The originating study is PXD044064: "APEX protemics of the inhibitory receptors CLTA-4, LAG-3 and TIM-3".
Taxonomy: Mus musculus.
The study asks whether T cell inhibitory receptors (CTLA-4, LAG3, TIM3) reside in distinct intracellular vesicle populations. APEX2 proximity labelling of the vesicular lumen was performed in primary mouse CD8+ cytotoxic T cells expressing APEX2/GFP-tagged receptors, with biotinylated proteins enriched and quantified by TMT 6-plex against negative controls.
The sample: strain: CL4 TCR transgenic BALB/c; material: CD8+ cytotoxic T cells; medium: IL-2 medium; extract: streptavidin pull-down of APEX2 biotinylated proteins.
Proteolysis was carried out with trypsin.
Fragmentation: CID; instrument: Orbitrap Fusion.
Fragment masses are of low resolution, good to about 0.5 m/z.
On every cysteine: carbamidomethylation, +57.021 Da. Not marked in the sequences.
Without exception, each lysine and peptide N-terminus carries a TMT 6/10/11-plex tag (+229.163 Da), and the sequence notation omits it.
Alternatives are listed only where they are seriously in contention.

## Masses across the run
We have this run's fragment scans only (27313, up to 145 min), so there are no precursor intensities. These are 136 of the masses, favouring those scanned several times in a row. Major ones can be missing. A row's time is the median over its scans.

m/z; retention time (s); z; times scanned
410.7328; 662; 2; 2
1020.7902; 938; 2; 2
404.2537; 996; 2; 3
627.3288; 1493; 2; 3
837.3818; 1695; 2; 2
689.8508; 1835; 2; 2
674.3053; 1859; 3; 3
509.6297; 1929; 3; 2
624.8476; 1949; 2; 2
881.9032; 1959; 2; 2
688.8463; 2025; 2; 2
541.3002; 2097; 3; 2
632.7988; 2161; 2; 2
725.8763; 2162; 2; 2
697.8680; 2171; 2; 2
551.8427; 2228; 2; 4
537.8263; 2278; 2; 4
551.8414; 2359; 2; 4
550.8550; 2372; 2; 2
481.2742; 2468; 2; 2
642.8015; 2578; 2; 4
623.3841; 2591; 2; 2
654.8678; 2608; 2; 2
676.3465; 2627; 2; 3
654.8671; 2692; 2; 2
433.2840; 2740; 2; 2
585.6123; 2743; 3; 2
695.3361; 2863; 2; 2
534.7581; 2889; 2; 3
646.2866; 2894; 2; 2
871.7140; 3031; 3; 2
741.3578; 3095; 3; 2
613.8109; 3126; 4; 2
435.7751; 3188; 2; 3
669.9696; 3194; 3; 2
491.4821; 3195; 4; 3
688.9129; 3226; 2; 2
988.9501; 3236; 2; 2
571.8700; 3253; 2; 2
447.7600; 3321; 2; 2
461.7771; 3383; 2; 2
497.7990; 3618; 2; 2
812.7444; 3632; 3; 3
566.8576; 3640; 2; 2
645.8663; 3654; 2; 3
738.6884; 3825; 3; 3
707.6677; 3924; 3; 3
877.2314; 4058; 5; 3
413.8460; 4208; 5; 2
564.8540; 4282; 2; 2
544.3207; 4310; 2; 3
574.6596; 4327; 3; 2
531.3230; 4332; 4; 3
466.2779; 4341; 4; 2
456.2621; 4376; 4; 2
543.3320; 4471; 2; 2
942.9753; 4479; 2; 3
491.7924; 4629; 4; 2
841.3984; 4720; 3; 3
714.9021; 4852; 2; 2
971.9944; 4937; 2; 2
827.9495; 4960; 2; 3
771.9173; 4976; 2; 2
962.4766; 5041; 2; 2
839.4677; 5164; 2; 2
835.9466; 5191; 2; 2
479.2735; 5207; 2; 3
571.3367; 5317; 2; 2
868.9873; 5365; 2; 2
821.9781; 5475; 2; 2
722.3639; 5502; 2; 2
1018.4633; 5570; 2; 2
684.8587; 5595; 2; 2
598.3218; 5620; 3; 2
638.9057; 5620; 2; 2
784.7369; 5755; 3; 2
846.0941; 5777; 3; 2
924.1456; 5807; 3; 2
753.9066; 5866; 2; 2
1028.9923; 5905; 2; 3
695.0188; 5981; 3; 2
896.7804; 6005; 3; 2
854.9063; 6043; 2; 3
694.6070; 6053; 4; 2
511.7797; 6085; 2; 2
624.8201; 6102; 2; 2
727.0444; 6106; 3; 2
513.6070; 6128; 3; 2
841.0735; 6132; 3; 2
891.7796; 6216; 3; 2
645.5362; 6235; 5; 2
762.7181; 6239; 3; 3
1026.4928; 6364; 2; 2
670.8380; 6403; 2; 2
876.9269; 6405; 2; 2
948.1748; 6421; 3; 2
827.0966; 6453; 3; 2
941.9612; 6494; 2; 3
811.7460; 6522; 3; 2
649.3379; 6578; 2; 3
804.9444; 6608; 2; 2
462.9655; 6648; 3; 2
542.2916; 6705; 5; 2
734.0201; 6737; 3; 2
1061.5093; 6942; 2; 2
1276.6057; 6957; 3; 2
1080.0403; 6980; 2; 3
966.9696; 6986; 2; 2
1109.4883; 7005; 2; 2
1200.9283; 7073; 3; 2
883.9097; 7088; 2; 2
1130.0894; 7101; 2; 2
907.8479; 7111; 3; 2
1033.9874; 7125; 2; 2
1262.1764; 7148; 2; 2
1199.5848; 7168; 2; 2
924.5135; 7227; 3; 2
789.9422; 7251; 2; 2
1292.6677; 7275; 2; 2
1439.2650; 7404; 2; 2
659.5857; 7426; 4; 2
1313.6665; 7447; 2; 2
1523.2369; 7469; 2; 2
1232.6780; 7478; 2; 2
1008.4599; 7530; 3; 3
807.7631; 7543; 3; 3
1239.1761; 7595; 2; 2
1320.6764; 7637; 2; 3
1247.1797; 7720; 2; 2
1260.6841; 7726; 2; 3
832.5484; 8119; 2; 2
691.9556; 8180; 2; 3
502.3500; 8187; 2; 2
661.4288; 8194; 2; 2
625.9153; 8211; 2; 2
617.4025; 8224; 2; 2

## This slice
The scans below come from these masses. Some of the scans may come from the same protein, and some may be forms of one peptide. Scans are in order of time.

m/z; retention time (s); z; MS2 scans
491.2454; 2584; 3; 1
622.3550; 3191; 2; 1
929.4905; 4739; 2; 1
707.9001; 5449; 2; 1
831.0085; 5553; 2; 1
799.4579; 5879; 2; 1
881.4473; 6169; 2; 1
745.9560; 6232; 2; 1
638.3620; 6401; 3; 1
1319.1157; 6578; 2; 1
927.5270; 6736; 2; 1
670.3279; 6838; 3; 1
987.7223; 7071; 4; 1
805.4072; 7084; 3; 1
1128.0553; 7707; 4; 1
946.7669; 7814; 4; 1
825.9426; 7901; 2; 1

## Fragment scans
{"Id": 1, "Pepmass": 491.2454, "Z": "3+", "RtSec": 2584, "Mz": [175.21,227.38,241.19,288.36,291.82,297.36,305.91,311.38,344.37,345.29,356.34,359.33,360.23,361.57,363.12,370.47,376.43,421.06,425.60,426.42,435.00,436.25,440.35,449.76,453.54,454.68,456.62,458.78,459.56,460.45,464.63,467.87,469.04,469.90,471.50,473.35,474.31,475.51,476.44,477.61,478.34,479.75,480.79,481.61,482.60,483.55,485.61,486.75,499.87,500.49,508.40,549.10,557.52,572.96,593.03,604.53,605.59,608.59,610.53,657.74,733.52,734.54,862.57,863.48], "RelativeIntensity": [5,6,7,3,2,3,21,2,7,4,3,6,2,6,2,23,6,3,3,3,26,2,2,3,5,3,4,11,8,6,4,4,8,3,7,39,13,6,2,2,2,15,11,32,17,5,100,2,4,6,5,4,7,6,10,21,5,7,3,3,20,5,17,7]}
Ranking:
1. NHEEEMNALR	secure, 99%
From: Keratin, type I cytoskeletal 14 (KRT14, P02533, Homo sapiens) (or a close relative), a common contaminant
Fragment matches:
| m/z | ion |
|---|---|
| 175.21 | y1 |
| 288.36 | y2 |
| 305.91 | b3^2+ |
| 344.37 | b1 |
| 359.33 | y3 |
| 360.23 | y3 isotope |
| 370.47 | b4^2+ |
| 435.00 | b5^2+ |
| 473.35 | y4 |
| 474.31 | y4 isotope |
| 481.61 | b2 |
| 485.61 | parent-H2O^3+ |
| 593.03 | b8^2+ |
| 604.53 | y5 |
| 605.59 | y5 isotope |
| 610.53 | b3 |
| 733.52 | y6 |
| 734.54 | y6 isotope |
| 862.57 | y7 |
| 863.48 | y7 isotope |

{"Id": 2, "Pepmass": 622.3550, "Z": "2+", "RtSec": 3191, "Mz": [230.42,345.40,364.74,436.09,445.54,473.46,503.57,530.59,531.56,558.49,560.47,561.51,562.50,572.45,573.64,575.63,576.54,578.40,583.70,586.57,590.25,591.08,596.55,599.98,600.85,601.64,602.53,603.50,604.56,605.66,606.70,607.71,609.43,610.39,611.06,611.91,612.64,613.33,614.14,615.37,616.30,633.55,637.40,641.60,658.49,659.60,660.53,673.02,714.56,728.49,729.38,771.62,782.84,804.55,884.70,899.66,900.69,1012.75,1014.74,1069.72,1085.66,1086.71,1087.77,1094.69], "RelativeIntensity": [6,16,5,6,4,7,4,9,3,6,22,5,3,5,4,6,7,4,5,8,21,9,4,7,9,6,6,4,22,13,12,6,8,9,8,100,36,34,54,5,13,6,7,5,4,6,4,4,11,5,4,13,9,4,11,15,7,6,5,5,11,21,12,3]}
Ranking:
1. DQIQGLQGR	secure, 99%
From: Fibroleukin (Fgl2, P12804)
Fragment matches:
| m/z | ion |
|---|---|
| 345.40 | b1 |
| 445.54 | a2 |
| 530.59 | y5 |
| 531.56 | y5 isotope |
| 558.49 | a3 |
| 586.57 | b3 |
| 613.33 | parent-H2O^2+ |
| 641.60 | y6-NH3 |
| 658.49 | y6 |
| 714.56 | b4 |
| 771.62 | y7 or b5 |
| 884.70 | b6 |
| 899.66 | y8 |
| 900.69 | y8 isotope |
| 1012.75 | b7 |
| 1069.72 | b8 |

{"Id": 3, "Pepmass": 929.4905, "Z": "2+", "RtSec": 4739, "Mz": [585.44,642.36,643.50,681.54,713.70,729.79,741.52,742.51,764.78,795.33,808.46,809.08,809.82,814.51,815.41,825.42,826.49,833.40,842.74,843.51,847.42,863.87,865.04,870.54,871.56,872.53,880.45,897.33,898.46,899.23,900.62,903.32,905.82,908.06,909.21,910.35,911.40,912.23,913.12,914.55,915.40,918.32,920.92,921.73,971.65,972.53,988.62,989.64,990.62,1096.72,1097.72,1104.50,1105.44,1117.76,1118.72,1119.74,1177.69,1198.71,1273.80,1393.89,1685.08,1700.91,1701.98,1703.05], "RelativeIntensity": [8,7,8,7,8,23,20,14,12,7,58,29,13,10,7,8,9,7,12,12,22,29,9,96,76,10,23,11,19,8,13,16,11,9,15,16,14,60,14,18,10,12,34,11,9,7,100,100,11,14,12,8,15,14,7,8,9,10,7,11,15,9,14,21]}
Ranking:
1. GPSGGGVEPPLSQYQR	probable, 90%
From: Nuclear pore complex protein Nup88 (Nup88, Q8CEC0)
Fragment matches:
| m/z | ion |
|---|---|
| 585.44 | b5 |
| 642.36 | b6 |
| 681.54 | y5 |
| 741.52 | b7 |
| 870.54 | b8 |
| 920.92 | parent-H2O^2+ |
| 971.65 | y8-NH3 |
| 988.62 | y8 |
| 1117.76 | y9 |
| 1118.72 | y9 isotope |
| 1177.69 | b11 |
| 1198.71 | y10-H2O |
| 1273.80 | y11 |

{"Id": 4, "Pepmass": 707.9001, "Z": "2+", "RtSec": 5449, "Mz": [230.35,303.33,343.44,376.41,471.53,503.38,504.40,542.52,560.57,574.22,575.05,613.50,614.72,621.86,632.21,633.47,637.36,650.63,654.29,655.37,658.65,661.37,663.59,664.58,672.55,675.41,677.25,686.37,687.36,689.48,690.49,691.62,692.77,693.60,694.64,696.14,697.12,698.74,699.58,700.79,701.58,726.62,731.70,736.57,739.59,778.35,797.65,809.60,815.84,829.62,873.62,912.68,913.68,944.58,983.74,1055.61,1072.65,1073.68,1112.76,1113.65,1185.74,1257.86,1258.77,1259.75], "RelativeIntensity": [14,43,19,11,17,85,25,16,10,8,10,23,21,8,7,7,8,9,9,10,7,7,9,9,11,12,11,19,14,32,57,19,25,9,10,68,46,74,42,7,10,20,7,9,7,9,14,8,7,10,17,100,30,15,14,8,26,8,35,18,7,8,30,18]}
Ranking: no confident match

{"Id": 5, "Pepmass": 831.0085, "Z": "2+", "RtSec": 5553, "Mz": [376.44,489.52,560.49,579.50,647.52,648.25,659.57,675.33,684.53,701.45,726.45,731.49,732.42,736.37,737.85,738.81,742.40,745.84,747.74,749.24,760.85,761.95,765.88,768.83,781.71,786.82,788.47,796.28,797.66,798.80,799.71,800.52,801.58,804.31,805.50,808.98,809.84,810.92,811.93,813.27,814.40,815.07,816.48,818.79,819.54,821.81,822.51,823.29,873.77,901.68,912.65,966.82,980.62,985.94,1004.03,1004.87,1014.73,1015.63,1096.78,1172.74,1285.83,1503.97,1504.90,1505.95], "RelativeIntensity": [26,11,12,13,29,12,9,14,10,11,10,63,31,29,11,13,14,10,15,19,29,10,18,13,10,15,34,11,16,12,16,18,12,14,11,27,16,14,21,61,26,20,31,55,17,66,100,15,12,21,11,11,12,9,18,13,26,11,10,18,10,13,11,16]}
Ranking:
1. SSQQQLLGTLK	probable, 95%
From: Propionyl-CoA carboxylase alpha chain, mitochondrial (Pcca, Q91ZA3)
Fragment matches:
| m/z | ion |
|---|---|
| 376.44 | y1 |
| 489.52 | y2 |
| 647.52 | y4 |
| 788.47 | b5 |
| 821.81 | parent-H2O^2+ |
| 873.77 | y6 |
| 901.68 | b6 |
| 1014.73 | b7 |
| 1015.63 | b7 isotope |
| 1172.74 | b9 |
| 1285.83 | b10 |

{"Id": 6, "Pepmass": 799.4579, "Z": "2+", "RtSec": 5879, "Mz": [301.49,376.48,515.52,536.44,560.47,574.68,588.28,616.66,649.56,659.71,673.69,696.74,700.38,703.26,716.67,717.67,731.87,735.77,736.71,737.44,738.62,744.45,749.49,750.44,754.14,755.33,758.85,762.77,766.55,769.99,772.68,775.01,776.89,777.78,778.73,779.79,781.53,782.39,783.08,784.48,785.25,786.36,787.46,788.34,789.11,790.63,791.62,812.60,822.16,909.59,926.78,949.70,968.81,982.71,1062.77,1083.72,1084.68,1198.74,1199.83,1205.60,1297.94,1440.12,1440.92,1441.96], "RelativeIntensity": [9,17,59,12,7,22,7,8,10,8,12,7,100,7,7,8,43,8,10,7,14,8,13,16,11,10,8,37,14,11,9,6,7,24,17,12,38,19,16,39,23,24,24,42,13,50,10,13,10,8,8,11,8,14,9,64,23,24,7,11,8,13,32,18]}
Ranking:
1. AVDTGLYLCK	secure, 99%
From: Cytotoxic T-lymphocyte protein 4 (Ctla4, P09793)
Fragment matches:
| m/z | ion |
|---|---|
| 301.49 | b1 |
| 376.48 | y1 |
| 515.52 | b3 |
| 536.44 | y2 |
| 588.28 | a4 |
| 616.66 | b4 |
| 649.56 | y3 |
| 673.69 | b5 |
| 790.63 | parent-H2O^2+ |
| 812.60 | y4 |
| 949.70 | b7 |
| 982.71 | y6 |
| 1062.77 | b8 |
| 1083.72 | y7 |
| 1084.68 | y7 isotope |
| 1198.74 | y8 |
| 1199.83 | y8 isotope |
| 1297.94 | y9 |

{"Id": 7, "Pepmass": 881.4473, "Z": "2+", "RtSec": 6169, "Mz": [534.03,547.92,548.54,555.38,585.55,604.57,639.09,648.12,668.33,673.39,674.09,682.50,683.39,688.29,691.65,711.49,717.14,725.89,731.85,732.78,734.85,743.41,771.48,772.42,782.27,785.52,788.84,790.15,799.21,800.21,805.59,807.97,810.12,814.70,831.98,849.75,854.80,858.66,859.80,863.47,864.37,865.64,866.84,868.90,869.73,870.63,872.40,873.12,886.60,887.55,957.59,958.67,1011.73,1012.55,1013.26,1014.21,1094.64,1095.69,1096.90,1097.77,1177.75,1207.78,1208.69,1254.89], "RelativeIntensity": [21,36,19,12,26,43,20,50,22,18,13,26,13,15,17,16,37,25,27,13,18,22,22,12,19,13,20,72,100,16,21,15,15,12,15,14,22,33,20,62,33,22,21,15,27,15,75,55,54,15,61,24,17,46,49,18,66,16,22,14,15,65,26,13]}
Ranking:
1. LLEGEDAHLSSSQF	secure, 99%
From: Keratin, type I cytoskeletal 14 (KRT14, P02533, Homo sapiens) (or a close relative), a common contaminant
Fragment matches:
| m/z | ion |
|---|---|
| 547.92 | b8^2+ |
| 555.38 | y5 |
| 585.55 | b3 |
| 604.57 | b9^2+ |
| 648.12 | b10^2+ |
| 668.33 | y6 |
| 771.48 | b5 |
| 772.42 | b5 isotope |
| 799.21 | b13^2+ |
| 805.59 | y7 |
| 872.40 | parent-H2O^2+ |
| 886.60 | b6 |
| 887.55 | b6 isotope |
| 957.59 | b7 |
| 958.67 | b7 isotope |
| 1094.64 | b8 |
| 1095.69 | b8 isotope |
| 1177.75 | y11 |
| 1207.78 | b9 |
| 1208.69 | b9 isotope |

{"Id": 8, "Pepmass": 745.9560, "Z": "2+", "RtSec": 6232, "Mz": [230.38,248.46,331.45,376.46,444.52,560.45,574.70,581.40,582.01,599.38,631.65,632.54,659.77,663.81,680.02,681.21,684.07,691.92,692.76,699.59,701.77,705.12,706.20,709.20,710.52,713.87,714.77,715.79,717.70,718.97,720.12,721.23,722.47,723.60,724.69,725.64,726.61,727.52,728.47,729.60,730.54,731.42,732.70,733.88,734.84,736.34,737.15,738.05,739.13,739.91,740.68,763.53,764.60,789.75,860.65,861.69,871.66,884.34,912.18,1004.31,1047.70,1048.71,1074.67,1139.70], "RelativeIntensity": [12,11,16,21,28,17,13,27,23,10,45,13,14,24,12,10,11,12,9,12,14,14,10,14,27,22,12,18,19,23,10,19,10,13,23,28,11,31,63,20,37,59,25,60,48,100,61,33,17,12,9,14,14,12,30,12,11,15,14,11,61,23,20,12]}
Ranking:
1. TIPGFDGVVK	probable, 95%
From: Propionyl-CoA carboxylase alpha chain, mitochondrial (Pcca, Q91ZA3)
Fragment matches:
| m/z | ion |
|---|---|
| 331.45 | b1 |
| 376.46 | y1 |
| 444.52 | b2 |
| 574.70 | y3 |
| 631.65 | y4 |
| 632.54 | y4 isotope |
| 727.52 | b5-H2O |
| 860.65 | b6 |
| 861.69 | b6 isotope |
| 1047.70 | y8 |
| 1048.71 | y8 isotope |

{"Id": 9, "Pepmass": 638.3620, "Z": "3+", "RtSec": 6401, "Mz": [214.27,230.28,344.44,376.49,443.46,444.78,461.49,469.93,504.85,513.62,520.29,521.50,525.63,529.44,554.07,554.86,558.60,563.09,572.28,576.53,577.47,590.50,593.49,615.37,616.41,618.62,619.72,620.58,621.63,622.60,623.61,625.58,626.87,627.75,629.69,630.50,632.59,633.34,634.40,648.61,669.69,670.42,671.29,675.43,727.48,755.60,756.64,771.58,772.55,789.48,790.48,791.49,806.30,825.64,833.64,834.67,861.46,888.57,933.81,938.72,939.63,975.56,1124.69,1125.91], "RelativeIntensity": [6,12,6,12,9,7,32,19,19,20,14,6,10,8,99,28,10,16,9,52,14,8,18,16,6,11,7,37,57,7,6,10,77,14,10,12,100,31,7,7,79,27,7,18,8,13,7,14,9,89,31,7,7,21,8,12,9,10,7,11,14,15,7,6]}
Ranking:
1. NLASPLLSVNVDGTQR	secure, 99%
From: Propionyl-CoA carboxylase alpha chain, mitochondrial (Pcca, Q91ZA3)
Fragment matches:
| m/z | ion |
|---|---|
| 344.44 | b1 |
| 444.78 | y8^2+ |
| 461.49 | y4 |
| 469.93 | b7^2+ |
| 513.62 | b8^2+ |
| 554.07 | b9-H2O^2+ |
| 563.09 | b9^2+ |
| 576.53 | y5 |
| 577.47 | y5 isotope |
| 615.37 | b4 |
| 616.41 | b4 isotope |
| 632.59 | parent-H2O^3+ |
| 669.69 | b11^2+ |
| 675.43 | y6 |
| 755.60 | b13^2+ |
| 789.48 | y7 |
| 790.48 | y7 isotope |
| 806.30 | b14^2+ |
| 825.64 | b6 |
| 888.57 | y8 |
| 938.72 | b7 |
| 975.56 | y9 |
| 1124.69 | b9 |

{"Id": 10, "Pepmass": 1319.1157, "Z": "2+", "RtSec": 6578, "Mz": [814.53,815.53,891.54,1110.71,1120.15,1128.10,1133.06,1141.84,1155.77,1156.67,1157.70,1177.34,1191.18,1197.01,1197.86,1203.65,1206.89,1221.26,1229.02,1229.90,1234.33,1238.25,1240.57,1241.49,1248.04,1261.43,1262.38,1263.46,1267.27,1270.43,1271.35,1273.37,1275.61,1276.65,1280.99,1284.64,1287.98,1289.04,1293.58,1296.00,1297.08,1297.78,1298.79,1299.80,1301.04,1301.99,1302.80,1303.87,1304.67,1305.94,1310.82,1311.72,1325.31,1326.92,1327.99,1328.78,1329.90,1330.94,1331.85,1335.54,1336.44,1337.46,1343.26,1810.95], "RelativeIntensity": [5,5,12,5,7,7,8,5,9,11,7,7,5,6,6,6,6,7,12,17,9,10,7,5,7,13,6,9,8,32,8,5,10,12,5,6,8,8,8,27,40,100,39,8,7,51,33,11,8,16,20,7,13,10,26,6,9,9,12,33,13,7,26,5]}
Ranking: none found

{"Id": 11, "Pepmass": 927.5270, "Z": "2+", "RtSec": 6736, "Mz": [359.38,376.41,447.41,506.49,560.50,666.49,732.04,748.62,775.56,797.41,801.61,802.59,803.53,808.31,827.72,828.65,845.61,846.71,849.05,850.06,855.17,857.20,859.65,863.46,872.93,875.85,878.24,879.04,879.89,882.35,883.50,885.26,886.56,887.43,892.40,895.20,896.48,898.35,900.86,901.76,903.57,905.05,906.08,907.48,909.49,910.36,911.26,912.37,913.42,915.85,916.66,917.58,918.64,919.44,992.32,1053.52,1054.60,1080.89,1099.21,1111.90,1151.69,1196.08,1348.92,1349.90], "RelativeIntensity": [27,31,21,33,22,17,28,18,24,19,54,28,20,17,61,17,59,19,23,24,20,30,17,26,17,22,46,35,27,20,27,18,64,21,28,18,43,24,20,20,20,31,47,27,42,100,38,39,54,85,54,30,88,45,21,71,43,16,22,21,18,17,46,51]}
Ranking:
1. EFPTAYDLQIAK	secure, 99%
From: Protein THEMIS (Themis, Q8BGW0)
Fragment matches:
| m/z | ion |
|---|---|
| 359.38 | b1 or y1-NH3 |
| 376.41 | y1 |
| 447.41 | y2 |
| 506.49 | b2 |
| 560.50 | y3 |
| 748.62 | y11^2+ |
| 775.56 | b5 |
| 801.61 | y5 |
| 802.59 | y5 isotope |
| 916.66 | y6 |
| 917.58 | y6 isotope |
| 918.64 | parent-H2O^2+ |
| 1053.52 | b7 |
| 1054.60 | b7 isotope |
| 1348.92 | y10 |

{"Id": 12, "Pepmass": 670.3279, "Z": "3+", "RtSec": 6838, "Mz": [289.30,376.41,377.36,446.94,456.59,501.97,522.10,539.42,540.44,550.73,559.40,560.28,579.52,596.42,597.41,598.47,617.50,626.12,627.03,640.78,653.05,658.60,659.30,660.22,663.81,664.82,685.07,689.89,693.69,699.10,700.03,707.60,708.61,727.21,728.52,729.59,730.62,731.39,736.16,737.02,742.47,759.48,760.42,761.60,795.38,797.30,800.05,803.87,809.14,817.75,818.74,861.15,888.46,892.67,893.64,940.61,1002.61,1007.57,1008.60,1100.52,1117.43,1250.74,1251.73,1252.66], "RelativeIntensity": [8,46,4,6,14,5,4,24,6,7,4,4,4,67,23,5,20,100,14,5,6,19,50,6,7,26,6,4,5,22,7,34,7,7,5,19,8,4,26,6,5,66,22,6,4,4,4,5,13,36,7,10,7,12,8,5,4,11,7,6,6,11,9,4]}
Ranking:
1. LISWYDNEYGYSNR	secure, 99%
From: Glyceraldehyde-3-phosphate dehydrogenase (Gapdh, P16858)
Fragment matches:
| m/z | ion |
|---|---|
| 289.30 | y2 |
| 376.41 | y3 |
| 377.36 | y3 isotope |
| 456.59 | b2 |
| 501.97 | y8^2+ |
| 539.42 | y4 |
| 540.44 | y4 isotope |
| 559.40 | y9^2+ |
| 596.42 | y5 |
| 597.41 | y5 isotope |
| 626.12 | b8^2+ |
| 707.60 | b9^2+ |
| 729.59 | b4 |
| 730.62 | b4 isotope |
| 736.16 | b10^2+ |
| 742.47 | y6-NH3 |
| 759.48 | y6 |
| 760.42 | y6 isotope |
| 817.75 | b11^2+ |
| 861.15 | b12^2+ |
| 888.46 | y7 |
| 892.67 | b5 |
| 893.64 | b5 isotope |
| 1002.61 | y8 |
| 1007.57 | b6 |
| 1008.60 | b6 isotope |
| 1100.52 | y9-NH3 |
| 1250.74 | b8 |
| 1251.73 | b8 isotope |

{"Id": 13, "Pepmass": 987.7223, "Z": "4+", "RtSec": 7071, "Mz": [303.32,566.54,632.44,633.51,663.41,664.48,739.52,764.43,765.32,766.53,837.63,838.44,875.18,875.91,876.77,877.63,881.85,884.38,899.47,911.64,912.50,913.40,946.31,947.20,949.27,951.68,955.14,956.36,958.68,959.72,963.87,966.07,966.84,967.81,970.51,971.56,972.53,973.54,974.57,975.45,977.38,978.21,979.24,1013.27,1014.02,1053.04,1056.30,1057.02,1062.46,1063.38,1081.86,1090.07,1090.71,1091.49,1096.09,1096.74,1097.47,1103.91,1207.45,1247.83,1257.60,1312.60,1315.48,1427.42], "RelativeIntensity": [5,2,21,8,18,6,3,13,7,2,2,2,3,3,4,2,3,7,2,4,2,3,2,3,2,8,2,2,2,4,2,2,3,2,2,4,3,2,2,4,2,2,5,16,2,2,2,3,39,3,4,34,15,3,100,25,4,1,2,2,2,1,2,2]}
Ranking: unassigned

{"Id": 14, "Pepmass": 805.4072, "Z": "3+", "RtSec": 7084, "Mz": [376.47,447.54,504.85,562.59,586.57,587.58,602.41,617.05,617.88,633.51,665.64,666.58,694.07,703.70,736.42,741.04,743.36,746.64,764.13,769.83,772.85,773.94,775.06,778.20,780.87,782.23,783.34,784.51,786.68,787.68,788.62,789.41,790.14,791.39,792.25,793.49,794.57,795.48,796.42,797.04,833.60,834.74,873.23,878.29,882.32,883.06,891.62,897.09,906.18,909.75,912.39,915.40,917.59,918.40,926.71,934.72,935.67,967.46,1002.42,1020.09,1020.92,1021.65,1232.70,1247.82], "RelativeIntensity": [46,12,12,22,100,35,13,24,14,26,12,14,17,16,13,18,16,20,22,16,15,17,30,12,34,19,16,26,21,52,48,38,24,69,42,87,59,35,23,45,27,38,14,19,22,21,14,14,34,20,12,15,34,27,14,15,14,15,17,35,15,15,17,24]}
Ranking:
1. LASGEDDPFASDFSCPIK	probable, 90%
From: Nuclear pore complex protein Nup88 (Nup88, Q8CEC0)
Fragment matches:
| m/z | ion |
|---|---|
| 376.47 | y1 |
| 586.57 | y3 |
| 587.58 | y3 isotope |
| 617.05 | b10^2+ |
| 746.64 | y4 |
| 784.51 | b6-H2O |
| 791.39 | b13^2+ |
| 833.60 | y5 |
| 906.18 | b15-H2O^2+ |
| 915.40 | b15^2+ |
| 917.59 | b7 |
| 1020.09 | b17^2+ |
| 1232.70 | b10 |

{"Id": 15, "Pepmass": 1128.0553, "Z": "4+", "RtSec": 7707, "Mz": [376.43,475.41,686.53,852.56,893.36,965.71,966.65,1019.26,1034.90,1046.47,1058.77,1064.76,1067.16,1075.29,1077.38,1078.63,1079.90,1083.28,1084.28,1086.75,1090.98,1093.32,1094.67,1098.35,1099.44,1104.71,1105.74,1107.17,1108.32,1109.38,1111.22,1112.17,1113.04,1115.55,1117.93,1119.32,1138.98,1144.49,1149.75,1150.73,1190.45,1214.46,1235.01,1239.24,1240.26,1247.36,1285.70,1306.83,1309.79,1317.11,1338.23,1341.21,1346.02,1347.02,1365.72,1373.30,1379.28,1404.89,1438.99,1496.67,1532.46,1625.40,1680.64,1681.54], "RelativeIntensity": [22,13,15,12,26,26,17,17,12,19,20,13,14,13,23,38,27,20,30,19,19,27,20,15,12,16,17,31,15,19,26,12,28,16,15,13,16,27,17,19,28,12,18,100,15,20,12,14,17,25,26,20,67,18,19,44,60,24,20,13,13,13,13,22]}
Ranking:
1. GILGYTEDQVVSCDFNSNSHSSTFDAGAGIALNDNFVK via the M+1 peak	outside chance, 35%
2. GILGYTEDQVVSCDFNSNSHSSTFDAGAGIALNDN(deam)FVK	outside chance, 5%
From: Glyceraldehyde-3-phosphate dehydrogenase (Gapdh, P16858), if the peptide is right
Fragment matches, assuming the first:
| m/z | ion |
|---|---|
| 376.43 | y1 |
| 475.41 | y2 |
| 965.71 | y6 |
| 966.65 | y6 isotope |
| 1078.63 | b8 or y7 |
| 1149.75 | y8 |
| 1404.89 | b11 |
| 1680.64 | b30^2+ |

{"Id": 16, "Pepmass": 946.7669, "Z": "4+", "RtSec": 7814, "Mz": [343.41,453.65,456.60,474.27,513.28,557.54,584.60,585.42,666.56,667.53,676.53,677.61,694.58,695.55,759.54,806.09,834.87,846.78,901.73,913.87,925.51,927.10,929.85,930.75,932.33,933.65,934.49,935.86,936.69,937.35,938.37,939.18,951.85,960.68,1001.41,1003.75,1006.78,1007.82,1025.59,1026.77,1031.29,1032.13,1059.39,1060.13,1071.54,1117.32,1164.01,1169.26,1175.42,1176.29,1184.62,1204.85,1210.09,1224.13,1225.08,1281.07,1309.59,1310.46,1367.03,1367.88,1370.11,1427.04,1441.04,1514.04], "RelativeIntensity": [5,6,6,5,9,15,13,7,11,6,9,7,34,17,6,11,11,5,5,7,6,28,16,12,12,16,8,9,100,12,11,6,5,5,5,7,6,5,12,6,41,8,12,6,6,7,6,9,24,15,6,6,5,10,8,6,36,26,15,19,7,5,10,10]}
Ranking: not identified

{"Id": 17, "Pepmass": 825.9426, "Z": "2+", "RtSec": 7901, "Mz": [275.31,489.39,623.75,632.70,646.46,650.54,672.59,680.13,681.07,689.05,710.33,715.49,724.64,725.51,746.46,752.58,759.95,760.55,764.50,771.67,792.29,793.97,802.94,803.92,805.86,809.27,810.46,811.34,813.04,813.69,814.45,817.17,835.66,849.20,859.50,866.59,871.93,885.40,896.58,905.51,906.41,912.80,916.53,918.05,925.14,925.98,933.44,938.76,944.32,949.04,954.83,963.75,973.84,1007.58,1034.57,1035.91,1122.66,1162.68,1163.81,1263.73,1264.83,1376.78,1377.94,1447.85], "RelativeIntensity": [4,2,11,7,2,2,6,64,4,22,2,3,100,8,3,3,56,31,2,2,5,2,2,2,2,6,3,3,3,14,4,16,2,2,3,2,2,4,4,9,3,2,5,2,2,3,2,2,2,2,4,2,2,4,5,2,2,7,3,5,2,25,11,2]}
Ranking:
1. YVNWIQ(deam)QTIAAN	favoured, 80%
From: Trypsin (P00761, Sus scrofa), a common contaminant, if the peptide is right
Fragment matches:
| m/z | ion |
|---|---|
| 275.31 | y3 |
| 489.39 | y5 |
| 746.46 | y7 |
| 764.50 | a4 |
| 817.17 | parent-H2O^2+ |
| 859.50 | y8 |
| 905.51 | b5 |
| 906.41 | b5 isotope |
| 1034.57 | b6 |
| 1162.68 | b7 |
| 1163.81 | b7 isotope |
| 1263.73 | b8 |
| 1264.83 | b8 isotope |
| 1376.78 | b9 |
| 1377.94 | b9 isotope |
| 1447.85 | b10 |

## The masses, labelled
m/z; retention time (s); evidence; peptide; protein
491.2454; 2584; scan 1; NHEEEMNALR; KRT14 of Homo sapiens (or a close relative), a contaminant
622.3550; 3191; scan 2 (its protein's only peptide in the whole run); DQIQGLQGR; Fgl2 (rests on one peptide)
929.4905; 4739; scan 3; GPSGGGVEPPLSQYQR; Nup88
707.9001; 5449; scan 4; not assigned; -
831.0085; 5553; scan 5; SSQQQLLGTLK; Pcca
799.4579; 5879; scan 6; AVDTGLYLCK; Ctla4
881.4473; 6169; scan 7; LLEGEDAHLSSSQF; KRT14 of Homo sapiens (or a close relative), a contaminant
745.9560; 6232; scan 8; TIPGFDGVVK; Pcca
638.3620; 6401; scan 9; NLASPLLSVNVDGTQR; Pcca
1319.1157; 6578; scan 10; not assigned; -
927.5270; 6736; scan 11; EFPTAYDLQIAK; Themis
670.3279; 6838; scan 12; LISWYDNEYGYSNR; Gapdh
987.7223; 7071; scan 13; not assigned; -
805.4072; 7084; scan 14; LASGEDDPFASDFSCPIK; Nup88
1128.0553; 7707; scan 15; GILGYTEDQVVSCDFNSNSHSSTFDAGAGIALNDNFVK via the M+1 peak (only a guess); Gapdh, if the peptide is right
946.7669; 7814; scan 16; not assigned; -
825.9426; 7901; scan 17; YVNWIQ(deam)QTIAAN (uncertain); Trypsin (P00761) of Sus scrofa, a contaminant, if the peptide is right

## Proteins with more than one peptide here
- Scans 1 and 7: 2 peptides of Keratin, type I cytoskeletal 14 (KRT14, P02533, Homo sapiens), a common contaminant. These scans cover residues 252-261 and 418-431 of its 472 residues. 1 of the peptides could also come from a close relative.
- Scans 3 and 14: 2 peptides of Nuclear pore complex protein Nup88 (Nup88, Q8CEC0). These scans cover residues 87-102 and 378-395 of its 753 residues.
- Scans 5, 8 and 9: 3 peptides of Propionyl-CoA carboxylase alpha chain, mitochondrial (Pcca, Q91ZA3). These scans cover residues 21-31, 187-196 and 593-608 of its 724 residues.